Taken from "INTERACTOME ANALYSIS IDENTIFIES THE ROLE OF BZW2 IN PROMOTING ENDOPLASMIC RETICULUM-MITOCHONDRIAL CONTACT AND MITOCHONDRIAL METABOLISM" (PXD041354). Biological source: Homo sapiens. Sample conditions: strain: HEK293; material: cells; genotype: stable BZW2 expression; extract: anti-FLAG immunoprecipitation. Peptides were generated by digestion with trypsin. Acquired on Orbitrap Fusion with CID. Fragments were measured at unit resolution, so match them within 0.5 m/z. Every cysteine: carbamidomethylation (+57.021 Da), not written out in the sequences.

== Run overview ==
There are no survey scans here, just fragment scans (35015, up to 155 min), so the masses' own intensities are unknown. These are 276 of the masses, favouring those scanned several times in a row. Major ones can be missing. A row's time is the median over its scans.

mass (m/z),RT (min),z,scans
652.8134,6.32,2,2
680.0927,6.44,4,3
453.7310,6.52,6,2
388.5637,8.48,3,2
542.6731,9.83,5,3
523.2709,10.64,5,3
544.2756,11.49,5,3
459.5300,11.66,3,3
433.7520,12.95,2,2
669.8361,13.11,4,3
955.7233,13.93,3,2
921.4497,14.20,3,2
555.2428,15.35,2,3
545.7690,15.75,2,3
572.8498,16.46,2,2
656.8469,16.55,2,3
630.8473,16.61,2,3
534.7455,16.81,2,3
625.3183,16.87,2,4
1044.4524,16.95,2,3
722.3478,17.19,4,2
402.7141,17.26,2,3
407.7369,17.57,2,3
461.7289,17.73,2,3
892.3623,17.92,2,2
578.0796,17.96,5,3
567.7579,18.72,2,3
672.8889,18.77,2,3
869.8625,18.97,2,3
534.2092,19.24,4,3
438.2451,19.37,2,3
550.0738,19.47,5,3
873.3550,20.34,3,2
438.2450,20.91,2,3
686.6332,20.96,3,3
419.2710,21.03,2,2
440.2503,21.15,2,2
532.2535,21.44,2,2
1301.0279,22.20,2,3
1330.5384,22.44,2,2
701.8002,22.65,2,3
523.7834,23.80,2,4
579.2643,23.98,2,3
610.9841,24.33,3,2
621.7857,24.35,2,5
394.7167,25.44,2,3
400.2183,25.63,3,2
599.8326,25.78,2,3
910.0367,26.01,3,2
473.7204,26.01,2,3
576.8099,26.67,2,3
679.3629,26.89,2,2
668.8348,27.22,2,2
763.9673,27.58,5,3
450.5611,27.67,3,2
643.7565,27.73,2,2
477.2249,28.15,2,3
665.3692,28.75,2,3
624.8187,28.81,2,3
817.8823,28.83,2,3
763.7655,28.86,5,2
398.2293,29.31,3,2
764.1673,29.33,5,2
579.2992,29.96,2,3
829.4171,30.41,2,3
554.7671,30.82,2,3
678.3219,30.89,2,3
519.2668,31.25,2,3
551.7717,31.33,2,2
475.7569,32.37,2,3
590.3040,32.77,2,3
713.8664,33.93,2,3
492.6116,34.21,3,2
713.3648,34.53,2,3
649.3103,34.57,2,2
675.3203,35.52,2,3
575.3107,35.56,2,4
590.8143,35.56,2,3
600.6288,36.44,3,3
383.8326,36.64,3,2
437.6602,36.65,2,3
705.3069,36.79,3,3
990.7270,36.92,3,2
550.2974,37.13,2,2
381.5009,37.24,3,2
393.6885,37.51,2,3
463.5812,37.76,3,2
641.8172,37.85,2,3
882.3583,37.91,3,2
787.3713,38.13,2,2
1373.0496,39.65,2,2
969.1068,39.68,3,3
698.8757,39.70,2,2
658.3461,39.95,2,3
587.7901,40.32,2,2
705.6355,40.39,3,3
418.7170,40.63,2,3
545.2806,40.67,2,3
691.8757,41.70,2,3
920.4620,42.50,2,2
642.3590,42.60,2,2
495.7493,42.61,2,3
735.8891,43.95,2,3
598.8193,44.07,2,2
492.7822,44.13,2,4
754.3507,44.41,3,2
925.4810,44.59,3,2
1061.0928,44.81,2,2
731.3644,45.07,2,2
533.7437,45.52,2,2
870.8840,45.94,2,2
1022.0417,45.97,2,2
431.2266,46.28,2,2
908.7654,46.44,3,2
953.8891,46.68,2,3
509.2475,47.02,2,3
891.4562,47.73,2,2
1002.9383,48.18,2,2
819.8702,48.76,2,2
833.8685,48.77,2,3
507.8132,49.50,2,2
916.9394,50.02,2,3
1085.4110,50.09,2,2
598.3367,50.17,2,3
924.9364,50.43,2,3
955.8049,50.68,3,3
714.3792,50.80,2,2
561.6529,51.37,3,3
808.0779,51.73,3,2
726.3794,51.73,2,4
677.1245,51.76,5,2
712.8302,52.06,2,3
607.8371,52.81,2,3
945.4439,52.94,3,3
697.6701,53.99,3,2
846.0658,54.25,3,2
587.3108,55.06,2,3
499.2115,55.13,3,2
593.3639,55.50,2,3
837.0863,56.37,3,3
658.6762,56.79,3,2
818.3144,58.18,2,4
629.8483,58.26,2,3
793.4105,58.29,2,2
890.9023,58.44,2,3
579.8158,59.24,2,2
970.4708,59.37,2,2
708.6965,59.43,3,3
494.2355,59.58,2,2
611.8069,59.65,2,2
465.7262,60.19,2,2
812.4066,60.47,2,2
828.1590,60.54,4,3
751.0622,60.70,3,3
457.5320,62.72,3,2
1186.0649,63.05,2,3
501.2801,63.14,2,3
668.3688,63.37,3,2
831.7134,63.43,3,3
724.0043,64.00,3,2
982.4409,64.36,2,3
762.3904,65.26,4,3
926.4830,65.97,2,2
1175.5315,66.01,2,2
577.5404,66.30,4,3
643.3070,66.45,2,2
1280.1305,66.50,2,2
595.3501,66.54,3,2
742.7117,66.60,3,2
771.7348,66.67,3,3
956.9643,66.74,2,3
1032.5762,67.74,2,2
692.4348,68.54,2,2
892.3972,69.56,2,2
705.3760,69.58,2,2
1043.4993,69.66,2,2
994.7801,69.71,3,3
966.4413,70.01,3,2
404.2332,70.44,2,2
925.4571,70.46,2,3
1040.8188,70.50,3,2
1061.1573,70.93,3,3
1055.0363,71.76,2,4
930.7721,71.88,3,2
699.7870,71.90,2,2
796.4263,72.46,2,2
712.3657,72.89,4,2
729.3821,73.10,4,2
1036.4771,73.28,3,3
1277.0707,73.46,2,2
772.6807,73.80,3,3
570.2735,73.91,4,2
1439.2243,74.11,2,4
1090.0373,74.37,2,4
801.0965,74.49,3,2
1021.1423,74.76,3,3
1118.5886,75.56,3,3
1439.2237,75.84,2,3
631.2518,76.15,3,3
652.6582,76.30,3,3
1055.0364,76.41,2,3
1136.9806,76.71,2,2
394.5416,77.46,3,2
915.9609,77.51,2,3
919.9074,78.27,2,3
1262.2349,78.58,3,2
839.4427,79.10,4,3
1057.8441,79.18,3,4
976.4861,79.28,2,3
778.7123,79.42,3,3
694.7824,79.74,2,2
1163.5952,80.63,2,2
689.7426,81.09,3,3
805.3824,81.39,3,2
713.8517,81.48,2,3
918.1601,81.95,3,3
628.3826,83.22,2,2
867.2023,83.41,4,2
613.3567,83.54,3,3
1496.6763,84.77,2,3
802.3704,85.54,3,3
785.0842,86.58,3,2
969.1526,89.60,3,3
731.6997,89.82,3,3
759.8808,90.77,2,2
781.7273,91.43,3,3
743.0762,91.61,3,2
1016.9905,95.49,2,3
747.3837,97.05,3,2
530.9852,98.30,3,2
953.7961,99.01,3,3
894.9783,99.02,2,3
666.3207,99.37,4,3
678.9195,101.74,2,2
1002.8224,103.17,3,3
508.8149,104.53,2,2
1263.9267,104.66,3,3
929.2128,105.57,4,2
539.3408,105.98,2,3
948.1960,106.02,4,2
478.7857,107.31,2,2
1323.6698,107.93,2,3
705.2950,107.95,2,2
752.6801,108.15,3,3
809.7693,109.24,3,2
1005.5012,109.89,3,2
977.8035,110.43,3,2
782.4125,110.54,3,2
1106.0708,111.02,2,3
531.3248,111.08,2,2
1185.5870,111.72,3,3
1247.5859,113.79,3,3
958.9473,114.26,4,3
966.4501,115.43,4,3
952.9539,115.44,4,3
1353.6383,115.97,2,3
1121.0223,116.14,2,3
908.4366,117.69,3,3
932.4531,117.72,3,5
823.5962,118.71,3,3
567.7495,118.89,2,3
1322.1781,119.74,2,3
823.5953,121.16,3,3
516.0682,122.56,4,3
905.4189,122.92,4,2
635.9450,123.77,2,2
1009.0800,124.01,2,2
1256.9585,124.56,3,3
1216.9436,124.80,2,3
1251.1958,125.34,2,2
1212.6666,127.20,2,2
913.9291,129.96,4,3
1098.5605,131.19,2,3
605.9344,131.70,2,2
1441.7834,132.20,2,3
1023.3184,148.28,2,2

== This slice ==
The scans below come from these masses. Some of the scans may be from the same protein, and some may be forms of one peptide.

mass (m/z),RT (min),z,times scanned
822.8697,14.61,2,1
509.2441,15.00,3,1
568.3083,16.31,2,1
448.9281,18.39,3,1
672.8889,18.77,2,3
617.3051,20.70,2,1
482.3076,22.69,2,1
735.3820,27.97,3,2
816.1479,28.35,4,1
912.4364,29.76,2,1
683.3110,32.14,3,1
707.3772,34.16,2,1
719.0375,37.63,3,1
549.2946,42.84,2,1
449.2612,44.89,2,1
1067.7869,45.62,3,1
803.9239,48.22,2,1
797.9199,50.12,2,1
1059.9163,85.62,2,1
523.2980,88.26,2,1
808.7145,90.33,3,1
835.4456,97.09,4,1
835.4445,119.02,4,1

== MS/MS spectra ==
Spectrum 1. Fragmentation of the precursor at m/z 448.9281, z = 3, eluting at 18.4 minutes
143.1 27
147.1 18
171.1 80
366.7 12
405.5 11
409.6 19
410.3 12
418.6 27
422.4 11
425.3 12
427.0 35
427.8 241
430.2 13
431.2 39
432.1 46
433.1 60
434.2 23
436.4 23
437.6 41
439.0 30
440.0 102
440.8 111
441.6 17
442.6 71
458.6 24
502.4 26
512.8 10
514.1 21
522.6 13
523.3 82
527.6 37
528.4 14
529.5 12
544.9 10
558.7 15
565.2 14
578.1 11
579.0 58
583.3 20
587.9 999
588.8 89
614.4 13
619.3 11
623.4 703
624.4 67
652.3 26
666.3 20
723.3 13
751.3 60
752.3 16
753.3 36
Assignments:
587.9	y10++
623.4	y11++
523.3	y9++
171.1	b2
143.1	a2
Rank 1: VAEELALEQAK(+8)K(+8)
Est. probability: 99%

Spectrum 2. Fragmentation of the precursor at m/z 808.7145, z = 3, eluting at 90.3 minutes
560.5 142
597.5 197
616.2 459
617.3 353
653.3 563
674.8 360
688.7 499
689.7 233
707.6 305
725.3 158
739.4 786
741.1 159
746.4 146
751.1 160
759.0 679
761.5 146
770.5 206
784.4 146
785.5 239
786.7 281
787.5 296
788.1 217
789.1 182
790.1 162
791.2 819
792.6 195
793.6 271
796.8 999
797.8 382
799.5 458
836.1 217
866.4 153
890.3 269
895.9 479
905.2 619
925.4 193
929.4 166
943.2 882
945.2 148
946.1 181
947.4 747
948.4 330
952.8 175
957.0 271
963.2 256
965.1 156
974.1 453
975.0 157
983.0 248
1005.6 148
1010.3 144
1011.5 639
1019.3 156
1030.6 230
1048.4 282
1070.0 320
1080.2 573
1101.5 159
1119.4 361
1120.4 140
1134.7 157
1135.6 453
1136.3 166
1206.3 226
Assignments:
796.8	y15++
739.4	y14++ or b15++
947.4	y8 or b9
759.0	b16-H2O++
905.2	y17++
653.3	b13++
688.7	b14++
616.2	b6
1135.6	b22++
1119.4	y10 or y21++
617.3	y5
1070.0	b21-H2O++
1048.4	y9
890.3	y7
983.0	y19++
929.4	y8-H2O or b9-H2O
1005.6	b20++
Rank 1: VSCLGVTDDGMAVATGSWDSFLK(+8)
Est. probability: 90%

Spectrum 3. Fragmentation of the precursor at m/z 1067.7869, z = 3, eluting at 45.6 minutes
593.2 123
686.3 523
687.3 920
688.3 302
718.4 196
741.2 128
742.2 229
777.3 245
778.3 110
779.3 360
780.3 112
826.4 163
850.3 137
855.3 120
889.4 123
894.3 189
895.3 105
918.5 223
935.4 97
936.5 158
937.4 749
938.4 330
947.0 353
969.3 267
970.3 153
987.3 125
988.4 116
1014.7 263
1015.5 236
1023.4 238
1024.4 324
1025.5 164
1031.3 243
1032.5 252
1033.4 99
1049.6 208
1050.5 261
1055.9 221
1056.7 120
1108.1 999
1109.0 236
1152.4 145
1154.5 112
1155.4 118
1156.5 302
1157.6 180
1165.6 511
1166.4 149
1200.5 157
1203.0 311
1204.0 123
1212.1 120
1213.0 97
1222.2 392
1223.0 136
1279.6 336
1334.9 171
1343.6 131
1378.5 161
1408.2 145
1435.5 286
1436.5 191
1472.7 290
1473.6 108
Assignments:
1108.1	y21++
1165.6	y22++
1222.2	y23++
779.3	y7
947.0	y18++
1279.6	y24++
1203.0	b22-H2O++
1156.5	b10-NH3 or y22-H2O++
1472.7	y27++
1435.5	y13
969.3	b8-H2O
1023.4	y9
742.2	b6-NH3
918.5	y17++
718.4	y13++
1436.5	y13 isotope
894.3	y8
826.4	y15++
1378.5	y12
970.3	b8-H2O isotope
1152.4	y10
1408.2	y26++
1343.6	y25++
741.2	b6-H2O
987.3	b8
593.2	y5
855.3	b7-NH3
1212.1	b22++
1155.4	b10-H2O
780.3	y7 isotope
1154.5	b21++
895.3	y8 isotope
Rank 1: QEEEQDLDGEK(+8)GPSSEGPEEEDGEGFSFK(+8)
Est. probability: 99%

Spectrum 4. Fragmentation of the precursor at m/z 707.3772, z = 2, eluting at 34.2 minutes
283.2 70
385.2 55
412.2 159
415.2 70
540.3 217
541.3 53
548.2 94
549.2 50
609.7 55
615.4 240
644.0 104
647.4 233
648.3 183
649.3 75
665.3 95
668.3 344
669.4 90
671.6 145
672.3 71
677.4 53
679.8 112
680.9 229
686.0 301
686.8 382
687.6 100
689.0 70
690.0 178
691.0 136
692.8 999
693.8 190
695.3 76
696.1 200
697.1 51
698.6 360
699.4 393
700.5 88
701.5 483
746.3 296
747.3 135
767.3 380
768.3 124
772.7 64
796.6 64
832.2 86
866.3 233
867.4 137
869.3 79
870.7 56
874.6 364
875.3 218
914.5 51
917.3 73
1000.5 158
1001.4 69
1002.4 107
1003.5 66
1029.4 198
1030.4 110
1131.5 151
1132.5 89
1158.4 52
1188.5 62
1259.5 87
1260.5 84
Assignments:
767.3	y7
874.6	b8
698.6	prec-H2O++
668.3	y6
746.3	b7
615.4	y11++
866.3	y8
647.4	b6
540.3	y5
1029.4	y9
412.2	y4
1131.5	b10
867.4	y8 isotope
747.3	b7 isotope
768.3	y7 isotope
1030.4	y9 isotope
1002.4	b9
548.2	b5
669.4	y6 isotope
1132.5	b10 isotope
1259.5	b12
1260.5	b12 isotope
283.2	y3
1003.5	b9 isotope
1188.5	b11
385.2	b4
541.3	y5 isotope
1158.4	y10
Rank 1: ALAEYVVQQEGAK(+8)
Est. probability: 99%

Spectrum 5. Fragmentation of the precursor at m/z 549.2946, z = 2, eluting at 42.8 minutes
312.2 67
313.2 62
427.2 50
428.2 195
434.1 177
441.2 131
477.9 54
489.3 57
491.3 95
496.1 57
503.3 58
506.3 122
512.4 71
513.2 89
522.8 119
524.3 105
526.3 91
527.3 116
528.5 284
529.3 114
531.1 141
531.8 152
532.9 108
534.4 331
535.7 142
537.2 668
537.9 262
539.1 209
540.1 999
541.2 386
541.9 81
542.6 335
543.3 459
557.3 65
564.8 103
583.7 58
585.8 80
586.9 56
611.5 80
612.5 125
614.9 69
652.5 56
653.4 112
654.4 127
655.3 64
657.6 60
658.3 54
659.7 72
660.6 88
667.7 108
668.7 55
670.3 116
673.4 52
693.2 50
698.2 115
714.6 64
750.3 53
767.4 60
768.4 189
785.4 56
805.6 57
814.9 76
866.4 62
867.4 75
Assignments:
540.1	prec-H2O++
541.2	y4
428.2	y3
768.4	y6
441.2	y7++
654.4	y5
670.3	b6
653.4	b6-NH3
312.2	b3-H2O
557.3	b5
655.3	y5 isotope
767.4	b7-H2O
785.4	b7
427.2	b4-NH3
Rank 1: DTINLLDQR(+10)
Est. probability: 99%

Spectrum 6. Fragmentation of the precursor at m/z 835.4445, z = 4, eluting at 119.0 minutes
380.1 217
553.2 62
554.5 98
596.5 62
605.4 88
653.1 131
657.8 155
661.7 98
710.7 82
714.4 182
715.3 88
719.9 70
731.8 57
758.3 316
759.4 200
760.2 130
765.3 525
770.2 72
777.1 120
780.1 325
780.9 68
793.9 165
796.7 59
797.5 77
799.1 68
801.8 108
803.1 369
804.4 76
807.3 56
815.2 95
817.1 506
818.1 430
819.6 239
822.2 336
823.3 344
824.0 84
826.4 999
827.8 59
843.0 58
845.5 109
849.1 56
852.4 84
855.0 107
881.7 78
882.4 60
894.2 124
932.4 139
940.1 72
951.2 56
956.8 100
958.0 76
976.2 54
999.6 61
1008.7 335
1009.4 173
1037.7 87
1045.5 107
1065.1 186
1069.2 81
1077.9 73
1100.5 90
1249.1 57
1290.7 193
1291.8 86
Assignments:
817.1	b9
823.3	b16++
758.3	y6
759.4	y6 isotope
1290.7	b25++
657.8	b13++
845.5	y7
1100.5	b11
1069.2	y19++
Rank 1: GAGRSALGFWPTLAFLLCSFPAATSPCKILK via the M+1 peak
Est. probability: 70%

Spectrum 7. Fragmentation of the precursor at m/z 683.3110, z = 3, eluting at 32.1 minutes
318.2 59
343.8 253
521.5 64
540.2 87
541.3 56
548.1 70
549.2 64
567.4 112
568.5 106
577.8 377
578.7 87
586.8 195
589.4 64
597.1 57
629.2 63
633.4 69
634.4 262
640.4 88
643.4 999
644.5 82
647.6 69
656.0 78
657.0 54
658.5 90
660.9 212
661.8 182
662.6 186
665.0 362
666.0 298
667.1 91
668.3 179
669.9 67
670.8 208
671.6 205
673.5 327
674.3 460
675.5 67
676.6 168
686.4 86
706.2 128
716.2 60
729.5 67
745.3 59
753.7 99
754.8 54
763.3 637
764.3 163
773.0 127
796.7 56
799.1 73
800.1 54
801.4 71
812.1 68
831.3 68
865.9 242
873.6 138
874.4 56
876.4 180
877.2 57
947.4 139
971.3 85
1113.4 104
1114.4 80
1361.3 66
Assignments:
643.4	b12++
763.3	y7
577.8	b11-H2O++
673.5	y13-H2O++
634.4	b12-H2O++
865.9	b17++
586.8	b11++
876.4	y8
764.3	y7 isotope
947.4	b18++
706.2	y6
773.0	b15++
801.4	b16++
729.5	b14++
318.2	y2
745.3	y7-H2O
877.2	y8 isotope
Rank 1: THTDTESEASILGDSGEYK(+8)
Est. probability: 90%

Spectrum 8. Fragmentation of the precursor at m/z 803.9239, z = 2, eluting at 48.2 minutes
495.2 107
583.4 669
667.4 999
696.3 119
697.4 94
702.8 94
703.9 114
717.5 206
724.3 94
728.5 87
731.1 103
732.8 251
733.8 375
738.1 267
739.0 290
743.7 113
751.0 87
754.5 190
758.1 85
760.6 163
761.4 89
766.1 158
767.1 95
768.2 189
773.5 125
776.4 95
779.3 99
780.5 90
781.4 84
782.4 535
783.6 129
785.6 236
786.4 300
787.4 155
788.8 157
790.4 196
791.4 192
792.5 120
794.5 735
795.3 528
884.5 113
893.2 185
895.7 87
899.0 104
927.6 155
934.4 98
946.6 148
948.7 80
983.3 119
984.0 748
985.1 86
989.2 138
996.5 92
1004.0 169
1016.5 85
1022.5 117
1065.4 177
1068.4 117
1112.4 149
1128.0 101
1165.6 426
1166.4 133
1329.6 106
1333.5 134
Assignments: none made
Rank 1: no peptide assigned

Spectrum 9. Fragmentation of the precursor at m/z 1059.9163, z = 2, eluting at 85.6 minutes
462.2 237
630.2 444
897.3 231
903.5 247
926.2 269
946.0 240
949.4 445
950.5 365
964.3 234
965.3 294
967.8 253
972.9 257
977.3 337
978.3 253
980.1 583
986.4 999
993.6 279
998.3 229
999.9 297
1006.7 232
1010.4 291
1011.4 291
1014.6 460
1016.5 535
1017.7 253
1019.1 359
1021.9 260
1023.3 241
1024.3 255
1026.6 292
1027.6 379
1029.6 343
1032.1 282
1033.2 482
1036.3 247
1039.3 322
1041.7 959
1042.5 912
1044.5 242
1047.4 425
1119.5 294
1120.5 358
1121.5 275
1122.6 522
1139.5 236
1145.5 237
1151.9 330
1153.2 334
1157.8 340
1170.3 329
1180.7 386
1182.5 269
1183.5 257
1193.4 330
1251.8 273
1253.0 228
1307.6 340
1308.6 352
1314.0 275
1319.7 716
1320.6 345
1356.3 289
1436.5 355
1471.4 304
Assignments:
949.4	b9
630.2	b6-H2O
1436.5	b13
1307.6	b12
1193.4	b11
1170.3	y10
1471.4	y13
1356.3	y12
926.2	y8
462.2	b4
Rank 1: (carb)-YAALSVDGEDENEGEDYAE
Est. probability: 30%

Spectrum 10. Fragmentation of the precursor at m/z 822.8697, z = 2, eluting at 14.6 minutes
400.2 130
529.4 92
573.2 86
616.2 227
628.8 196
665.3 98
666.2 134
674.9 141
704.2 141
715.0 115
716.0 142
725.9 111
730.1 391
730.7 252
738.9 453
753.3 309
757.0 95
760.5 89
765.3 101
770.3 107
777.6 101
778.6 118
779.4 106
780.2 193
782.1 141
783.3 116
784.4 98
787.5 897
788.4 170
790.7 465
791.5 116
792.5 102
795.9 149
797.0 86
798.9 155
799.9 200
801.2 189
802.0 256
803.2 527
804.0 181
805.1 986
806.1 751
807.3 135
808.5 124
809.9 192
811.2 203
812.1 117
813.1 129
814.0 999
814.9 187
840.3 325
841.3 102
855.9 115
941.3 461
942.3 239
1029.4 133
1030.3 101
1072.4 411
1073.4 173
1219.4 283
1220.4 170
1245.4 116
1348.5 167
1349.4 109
Assignments:
814.0	prec-H2O++
787.5	y14++
941.3	y9
738.9	y13++
1072.4	y10
840.3	y8
753.3	y7
1219.4	y11
942.3	y9 isotope
616.2	y6
1073.4	y10 isotope
1220.4	y11 isotope
1348.5	y12
704.2	b6
674.9	y12++
1029.4	b9
400.2	y4
1245.4	b11
1349.4	y12 isotope
841.3	y8 isotope
1030.3	b9 isotope
573.2	b5
Rank 1: APQEFMTSHSEAGSR(+10)
Est. probability: 99%

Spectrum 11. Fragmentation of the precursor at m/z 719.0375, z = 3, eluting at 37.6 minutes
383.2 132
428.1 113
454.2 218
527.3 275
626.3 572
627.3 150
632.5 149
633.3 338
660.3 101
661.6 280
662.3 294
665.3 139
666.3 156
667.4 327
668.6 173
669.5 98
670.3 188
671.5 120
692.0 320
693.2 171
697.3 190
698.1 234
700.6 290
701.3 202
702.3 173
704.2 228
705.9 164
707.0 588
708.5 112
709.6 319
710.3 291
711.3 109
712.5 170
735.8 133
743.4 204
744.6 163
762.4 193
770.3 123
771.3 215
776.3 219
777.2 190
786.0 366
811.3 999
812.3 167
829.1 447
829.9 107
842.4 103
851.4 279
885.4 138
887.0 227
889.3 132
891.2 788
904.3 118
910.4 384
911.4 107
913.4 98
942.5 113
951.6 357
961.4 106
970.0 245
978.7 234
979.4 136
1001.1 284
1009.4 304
Assignments:
951.6	b20++
667.4	y7
1001.1	b21++
851.4	b18++
887.0	b19++
454.2	y4
743.4	y15++
670.3	b7
668.6	y7 isotope
383.2	y3
Rank 1: VVLGDSVSTGTTDQQGGVAEVK(+8)
Est. probability: 60%

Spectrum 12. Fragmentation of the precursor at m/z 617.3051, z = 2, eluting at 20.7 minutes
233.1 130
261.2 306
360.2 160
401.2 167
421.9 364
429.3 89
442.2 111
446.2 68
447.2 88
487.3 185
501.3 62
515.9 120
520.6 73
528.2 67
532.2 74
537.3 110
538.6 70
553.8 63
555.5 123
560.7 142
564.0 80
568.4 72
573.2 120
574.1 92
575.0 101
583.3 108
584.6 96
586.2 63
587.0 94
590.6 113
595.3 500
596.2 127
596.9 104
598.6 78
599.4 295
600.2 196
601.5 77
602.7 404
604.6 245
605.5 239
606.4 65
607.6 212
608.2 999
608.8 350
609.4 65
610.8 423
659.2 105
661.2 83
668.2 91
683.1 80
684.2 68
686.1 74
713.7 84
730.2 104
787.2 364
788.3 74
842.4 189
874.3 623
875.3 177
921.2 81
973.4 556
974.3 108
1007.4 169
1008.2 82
Assignments:
608.2	prec-H2O++
874.3	y9
973.4	y10
787.2	y8
261.2	b2
487.3	y10++
875.3	y9 isotope
360.2	b3
560.7	y11++
233.1	a2
974.3	y10 isotope
659.2	y6
730.2	y7
429.3	b4-H2O
447.2	b4
921.2	b9
788.3	y8 isotope
Rank 1: LFVSGACDASAK(+8)
Est. probability: 99%

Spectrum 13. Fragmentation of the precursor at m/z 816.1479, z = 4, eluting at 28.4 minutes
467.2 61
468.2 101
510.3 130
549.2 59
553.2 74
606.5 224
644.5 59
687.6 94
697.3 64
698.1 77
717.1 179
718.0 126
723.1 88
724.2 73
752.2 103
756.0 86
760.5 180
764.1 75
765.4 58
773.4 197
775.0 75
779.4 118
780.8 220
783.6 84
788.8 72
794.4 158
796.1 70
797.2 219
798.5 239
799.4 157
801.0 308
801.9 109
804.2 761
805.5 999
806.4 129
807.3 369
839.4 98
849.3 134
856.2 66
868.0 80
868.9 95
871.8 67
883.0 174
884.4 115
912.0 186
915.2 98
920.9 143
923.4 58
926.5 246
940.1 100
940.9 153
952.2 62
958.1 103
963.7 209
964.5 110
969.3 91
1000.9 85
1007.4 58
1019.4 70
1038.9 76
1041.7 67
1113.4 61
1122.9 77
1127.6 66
Assignments:
606.5	y16+++
760.5	y14++
717.1	y13++ or b6
883.0	y23+++
849.3	y22+++
510.3	y9++
1019.4	y9
871.8	b14++
697.3	y6
467.2	y4-H2O
Rank 1: (carb)-SLENETLNKEEDCHSPTSKPPKPDQPLK
Est. probability: 45%

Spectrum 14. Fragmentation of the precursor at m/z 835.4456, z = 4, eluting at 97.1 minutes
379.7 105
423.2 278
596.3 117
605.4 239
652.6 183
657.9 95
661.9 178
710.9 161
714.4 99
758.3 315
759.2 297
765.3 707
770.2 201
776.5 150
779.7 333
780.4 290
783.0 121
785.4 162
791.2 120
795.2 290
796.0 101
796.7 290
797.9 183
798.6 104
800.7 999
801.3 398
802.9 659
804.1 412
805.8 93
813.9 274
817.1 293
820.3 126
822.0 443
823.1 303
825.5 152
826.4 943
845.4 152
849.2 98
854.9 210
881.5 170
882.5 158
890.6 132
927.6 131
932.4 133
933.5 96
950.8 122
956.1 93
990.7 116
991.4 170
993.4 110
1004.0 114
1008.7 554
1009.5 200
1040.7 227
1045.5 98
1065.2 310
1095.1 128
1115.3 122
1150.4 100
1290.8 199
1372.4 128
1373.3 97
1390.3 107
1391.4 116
Assignments:
758.3	y6
1290.8	b25++
845.4	y7
596.3	b7-NH3
657.9	b13++
Rank 1: GAGRSALGFWPTLAFLLCSFPAATSPCKILK via the M+1 peak
Est. probability: 45%

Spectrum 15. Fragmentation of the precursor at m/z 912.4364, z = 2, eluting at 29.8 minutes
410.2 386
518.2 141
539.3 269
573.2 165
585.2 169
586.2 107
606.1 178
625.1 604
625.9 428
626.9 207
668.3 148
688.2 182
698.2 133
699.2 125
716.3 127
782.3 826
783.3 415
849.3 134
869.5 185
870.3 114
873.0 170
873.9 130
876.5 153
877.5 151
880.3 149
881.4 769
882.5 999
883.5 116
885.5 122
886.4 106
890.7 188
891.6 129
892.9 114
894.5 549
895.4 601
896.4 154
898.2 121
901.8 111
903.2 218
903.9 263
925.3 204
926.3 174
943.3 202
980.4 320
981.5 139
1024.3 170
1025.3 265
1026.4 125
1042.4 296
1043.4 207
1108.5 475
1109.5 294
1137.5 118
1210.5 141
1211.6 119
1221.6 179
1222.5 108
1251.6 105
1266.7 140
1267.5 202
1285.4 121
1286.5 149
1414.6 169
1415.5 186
Assignments:
782.3	y6
881.4	y7
1108.5	y9
783.3	y6 isotope
410.2	y3
980.4	y8
1042.4	b9
1109.5	y9 isotope
539.3	y4
1025.3	b9-NH3
1043.4	b9 isotope
925.3	b8-H2O
1267.5	b11-H2O
943.3	b8
1415.5	b12 isotope
688.2	a6
1221.6	y10
1414.6	b12
585.2	b5-H2O
668.3	y5
981.5	y8 isotope
698.2	b6-H2O
716.3	b6
1026.4	b9-NH3 isotope
1222.5	y10 isotope
Rank 1: EETNEIQVVNEEPQR(+10)
Est. probability: 99%

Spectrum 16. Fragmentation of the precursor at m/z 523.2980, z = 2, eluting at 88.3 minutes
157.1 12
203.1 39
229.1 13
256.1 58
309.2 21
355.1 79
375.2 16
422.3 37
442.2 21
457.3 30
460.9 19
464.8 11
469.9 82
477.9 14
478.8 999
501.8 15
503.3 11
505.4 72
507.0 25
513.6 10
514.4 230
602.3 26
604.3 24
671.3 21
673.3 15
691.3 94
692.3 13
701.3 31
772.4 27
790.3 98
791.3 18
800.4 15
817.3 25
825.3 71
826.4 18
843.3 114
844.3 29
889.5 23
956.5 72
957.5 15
Assignments:
514.4	prec-H2O++
843.3	b8
790.3	y8
691.3	y7
355.1	b3
956.5	b9
825.3	b8-H2O
203.1	y2
844.3	b8 isotope
604.3	y6
889.5	y9
671.3	b6
442.2	b4
791.3	y8 isotope
957.5	b9 isotope
673.3	y7-H2O
692.3	y7 isotope
157.1	b1
Rank 1: (carb)-LVVSTQTALA
Est. probability: 85%

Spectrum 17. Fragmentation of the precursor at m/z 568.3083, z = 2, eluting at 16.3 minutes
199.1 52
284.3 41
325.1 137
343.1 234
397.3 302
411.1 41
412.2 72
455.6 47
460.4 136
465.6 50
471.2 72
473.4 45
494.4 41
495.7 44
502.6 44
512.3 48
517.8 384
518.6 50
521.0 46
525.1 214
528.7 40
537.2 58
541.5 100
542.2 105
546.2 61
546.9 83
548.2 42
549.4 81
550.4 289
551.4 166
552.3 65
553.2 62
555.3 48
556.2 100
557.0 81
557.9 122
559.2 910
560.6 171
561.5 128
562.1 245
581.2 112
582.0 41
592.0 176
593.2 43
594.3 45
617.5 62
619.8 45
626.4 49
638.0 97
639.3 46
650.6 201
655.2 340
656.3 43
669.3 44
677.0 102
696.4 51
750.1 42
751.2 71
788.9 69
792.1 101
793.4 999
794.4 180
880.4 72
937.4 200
Assignments:
793.4	y7
559.2	prec-H2O++
517.8	y10++
397.3	y7++
343.1	b4
525.1	y4
937.4	y9
794.4	y7 isotope
325.1	b4-H2O
460.4	y9-H2O++
412.2	y3
880.4	y8
199.1	b2
639.3	y5
594.3	b7-NH3
284.3	y2
Rank 1: TPGSPGNLQVR(+10)
Est. probability: 99%

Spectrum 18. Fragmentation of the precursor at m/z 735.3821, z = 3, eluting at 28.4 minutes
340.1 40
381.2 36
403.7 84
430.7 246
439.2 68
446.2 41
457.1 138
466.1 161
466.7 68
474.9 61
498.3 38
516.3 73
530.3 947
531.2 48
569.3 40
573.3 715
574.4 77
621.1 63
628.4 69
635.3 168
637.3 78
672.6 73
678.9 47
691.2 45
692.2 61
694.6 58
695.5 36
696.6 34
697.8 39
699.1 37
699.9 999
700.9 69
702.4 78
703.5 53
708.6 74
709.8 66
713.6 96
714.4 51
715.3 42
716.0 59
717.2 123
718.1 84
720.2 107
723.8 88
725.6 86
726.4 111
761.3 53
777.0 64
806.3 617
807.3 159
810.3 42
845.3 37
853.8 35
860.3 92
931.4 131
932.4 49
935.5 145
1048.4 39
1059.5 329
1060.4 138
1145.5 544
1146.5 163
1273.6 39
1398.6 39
Assignments:
699.9	b14++
530.3	b11++
573.3	y11++
806.3	y8
1145.5	y11
1059.5	b11
430.7	b9++
635.3	b13++
1146.5	y11 isotope
466.1	b10++
807.3	y8 isotope
935.5	y9
1060.4	b11 isotope
931.4	b10
860.3	b9
403.7	y8++
777.0	b16++
761.3	b8
932.4	b10 isotope
1398.6	b14
1048.4	y10
1273.6	y12
498.3	y4
381.2	b8++
853.8	b18++
Rank 1: (carb)-GHGRPAAAVAQPLEPGPGPPER
Est. probability: 25%

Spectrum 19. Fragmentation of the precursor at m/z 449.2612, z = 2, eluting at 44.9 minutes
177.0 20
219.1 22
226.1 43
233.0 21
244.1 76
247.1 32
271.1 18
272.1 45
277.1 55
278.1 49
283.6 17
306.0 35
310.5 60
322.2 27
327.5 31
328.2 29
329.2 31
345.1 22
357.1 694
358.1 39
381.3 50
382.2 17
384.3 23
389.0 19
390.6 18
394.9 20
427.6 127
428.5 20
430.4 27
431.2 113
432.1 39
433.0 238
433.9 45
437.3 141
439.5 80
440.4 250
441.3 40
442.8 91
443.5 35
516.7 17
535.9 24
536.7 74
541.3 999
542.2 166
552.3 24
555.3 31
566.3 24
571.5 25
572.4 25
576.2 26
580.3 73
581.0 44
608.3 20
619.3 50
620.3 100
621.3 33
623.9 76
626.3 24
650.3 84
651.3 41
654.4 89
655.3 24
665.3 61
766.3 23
Assignments:
541.3	y5
357.1	b3
440.4	prec-H2O++
542.2	y5 isotope
654.4	y6
244.1	b2
272.1	y2
226.1	b2-H2O
358.1	b3 isotope
329.2	a3
555.3	b5
626.3	b6
655.3	y6 isotope
608.3	b6-H2O
Rank 1: (carb)-SILPTAPR
Est. probability: 90%

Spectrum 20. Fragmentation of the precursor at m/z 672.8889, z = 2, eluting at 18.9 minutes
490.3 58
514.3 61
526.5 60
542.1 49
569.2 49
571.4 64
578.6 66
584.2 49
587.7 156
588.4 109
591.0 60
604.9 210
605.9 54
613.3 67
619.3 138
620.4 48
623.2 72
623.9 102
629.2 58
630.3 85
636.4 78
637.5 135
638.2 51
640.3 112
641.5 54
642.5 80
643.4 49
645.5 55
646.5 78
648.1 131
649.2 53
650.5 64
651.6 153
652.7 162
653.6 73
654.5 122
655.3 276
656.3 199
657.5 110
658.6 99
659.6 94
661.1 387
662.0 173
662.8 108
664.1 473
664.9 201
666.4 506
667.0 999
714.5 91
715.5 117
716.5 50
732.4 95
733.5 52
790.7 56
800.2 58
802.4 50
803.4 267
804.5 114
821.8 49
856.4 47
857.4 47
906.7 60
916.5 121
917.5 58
Assignments:
664.1	prec-H2O++
803.4	y7
619.3	y5
916.5	y8
804.5	y7 isotope
732.4	y6
613.3	b6
917.5	y8 isotope
490.3	y4
733.5	y6 isotope
542.1	b5
620.4	y5 isotope
Rank 1: VAEELALEQAK(+8)K(+8)
Est. probability: 99%

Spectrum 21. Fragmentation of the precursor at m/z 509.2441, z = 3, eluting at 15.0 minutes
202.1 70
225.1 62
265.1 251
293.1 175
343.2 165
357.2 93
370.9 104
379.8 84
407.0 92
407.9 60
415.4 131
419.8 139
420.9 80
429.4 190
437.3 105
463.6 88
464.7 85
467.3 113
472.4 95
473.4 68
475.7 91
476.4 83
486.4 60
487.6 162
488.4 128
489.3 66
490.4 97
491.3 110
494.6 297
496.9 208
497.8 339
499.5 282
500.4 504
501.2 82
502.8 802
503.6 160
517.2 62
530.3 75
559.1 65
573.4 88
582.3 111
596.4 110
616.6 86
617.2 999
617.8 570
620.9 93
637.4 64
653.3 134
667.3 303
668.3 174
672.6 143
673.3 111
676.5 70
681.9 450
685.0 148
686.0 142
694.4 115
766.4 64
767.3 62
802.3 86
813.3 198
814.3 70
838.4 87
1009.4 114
Assignments:
617.2	y11++
681.9	y12++
265.1	a2
813.3	y7
293.1	b2
653.3	y6
1009.4	y9
467.3	y4
582.3	y5
437.3	b7++
357.2	b6++
530.3	b9++
814.3	y7 isotope
517.2	b4
Rank 1: YESHPVCADLQAK(+8)
Est. probability: 99%

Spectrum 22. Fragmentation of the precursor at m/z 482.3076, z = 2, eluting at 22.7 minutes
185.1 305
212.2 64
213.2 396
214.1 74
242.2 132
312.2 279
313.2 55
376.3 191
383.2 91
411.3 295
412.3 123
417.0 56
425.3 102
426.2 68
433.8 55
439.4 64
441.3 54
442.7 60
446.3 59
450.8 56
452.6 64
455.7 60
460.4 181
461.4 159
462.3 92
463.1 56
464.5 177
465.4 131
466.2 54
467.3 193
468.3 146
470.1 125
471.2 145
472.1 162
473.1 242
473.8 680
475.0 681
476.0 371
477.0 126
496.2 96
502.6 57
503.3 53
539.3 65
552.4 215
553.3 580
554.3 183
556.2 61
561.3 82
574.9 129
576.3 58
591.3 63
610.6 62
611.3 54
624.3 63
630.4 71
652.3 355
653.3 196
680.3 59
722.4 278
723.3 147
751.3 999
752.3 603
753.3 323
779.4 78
Assignments:
751.3	y9
553.3	y7
213.2	b2 or y5++
652.3	y8
185.1	a2
411.3	b4
312.2	b3
473.1	prec-H2O++
376.3	y9++
554.3	y7 isotope
425.3	y5
496.2	y6
383.2	a4
539.3	b6
212.2	y2
Rank 1: LVVVGAGGVGK(+8)
Est. probability: 99%

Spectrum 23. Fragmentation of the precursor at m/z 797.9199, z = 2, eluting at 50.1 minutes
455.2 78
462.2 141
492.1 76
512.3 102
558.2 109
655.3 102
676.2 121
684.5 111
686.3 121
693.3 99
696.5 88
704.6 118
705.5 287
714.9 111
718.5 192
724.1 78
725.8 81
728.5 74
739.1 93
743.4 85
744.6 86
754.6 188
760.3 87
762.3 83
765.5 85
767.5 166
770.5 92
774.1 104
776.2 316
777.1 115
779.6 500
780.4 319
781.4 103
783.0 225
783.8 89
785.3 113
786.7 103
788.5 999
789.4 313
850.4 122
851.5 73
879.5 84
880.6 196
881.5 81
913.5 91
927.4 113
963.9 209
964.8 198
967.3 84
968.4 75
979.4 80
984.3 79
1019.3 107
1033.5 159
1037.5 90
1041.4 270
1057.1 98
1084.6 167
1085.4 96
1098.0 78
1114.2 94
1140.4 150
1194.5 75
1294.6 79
Assignments:
788.5	prec-H2O++
1041.4	y8
1140.4	y9
686.3	y5
927.4	y7
558.2	y4
1037.5	b9
455.2	b4
Rank 1: ILEVVNQIQDEER(+10)
Est. probability: 99%

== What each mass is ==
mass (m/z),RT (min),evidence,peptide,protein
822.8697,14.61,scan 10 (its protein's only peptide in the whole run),APQEFMTSHSEAGSR(+10),ADPGK (rests on one peptide)
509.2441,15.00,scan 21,YESHPVCADLQAK(+8),CHCHD3
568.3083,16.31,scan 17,TPGSPGNLQVR(+10),QPCTL
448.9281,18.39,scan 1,VAEELALEQAK(+8)K(+8),CHCHD3
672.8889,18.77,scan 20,VAEELALEQAK(+8)K(+8),CHCHD3
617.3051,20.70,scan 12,LFVSGACDASAK(+8),GNB1
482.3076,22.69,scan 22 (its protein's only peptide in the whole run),LVVVGAGGVGK(+8),HRAS (or a close relative) (rests on one peptide)
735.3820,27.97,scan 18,(carb)-GHGRPAAAVAQPLEPGPGPPER (only a guess),"KCTD2, if the peptide is right"
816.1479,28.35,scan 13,(carb)-SLENETLNKEEDCHSPTSKPPKPDQPLK (only a guess),"EIF4B, if the peptide is right"
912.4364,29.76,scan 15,EETNEIQVVNEEPQR(+10),GOLM1
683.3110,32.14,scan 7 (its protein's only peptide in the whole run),THTDTESEASILGDSGEYK(+8),PTRH2 (rests on one peptide)
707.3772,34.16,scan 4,ALAEYVVQQEGAK(+8),FAR1
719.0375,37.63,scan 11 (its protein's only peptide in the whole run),VVLGDSVSTGTTDQQGGVAEVK(+8) (uncertain),"CAMLG, if the peptide is right (rests on one peptide)"
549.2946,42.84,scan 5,DTINLLDQR(+10),GOLM1
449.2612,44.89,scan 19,(carb)-SILPTAPR,EIF4B
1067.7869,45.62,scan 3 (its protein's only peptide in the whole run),QEEEQDLDGEK(+8)GPSSEGPEEEDGEGFSFK(+8),MXRA7 (rests on one peptide)
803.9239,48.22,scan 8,not assigned,-
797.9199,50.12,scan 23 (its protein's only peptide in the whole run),ILEVVNQIQDEER(+10),ENDOD1 (rests on one peptide)
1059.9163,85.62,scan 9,(carb)-YAALSVDGEDENEGEDYAE (only a guess),"EIF4B, if the peptide is right"
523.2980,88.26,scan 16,(carb)-LVVSTQTALA,"ALB of Bos taurus, a contaminant"
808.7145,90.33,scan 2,VSCLGVTDDGMAVATGSWDSFLK(+8),GNB1 (or a close relative)
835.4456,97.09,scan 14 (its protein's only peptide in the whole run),GAGRSALGFWPTLAFLLCSFPAATSPCKILK via the M+1 peak (only a guess),"RGMA, if the peptide is right (rests on one peptide)"
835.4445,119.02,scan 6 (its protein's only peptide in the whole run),GAGRSALGFWPTLAFLLCSFPAATSPCKILK via the M+1 peak (uncertain),"RGMA, if the peptide is right (rests on one peptide)"

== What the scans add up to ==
- Scans 1, 20 and 21: 2 peptides of MICOS complex subunit MIC19 (CHCHD3, Q9NX63). These scans cover residues 66-77 and 177-189 of its 227 residues.
- Scans 2 and 12: 2 peptides of Guanine nucleotide-binding protein G(I)/G(S)/G(T) subunit beta-1 (GNB1, P62873). These scans cover residues 198-209 and 315-337 of its 340 residues. 1 of the peptides could also come from a close relative.
- Scans 5 and 15: 2 peptides of Golgi membrane protein 1 (GOLM1, Q8NBJ4). These scans cover residues 253-267 and 386-394 of its 401 residues.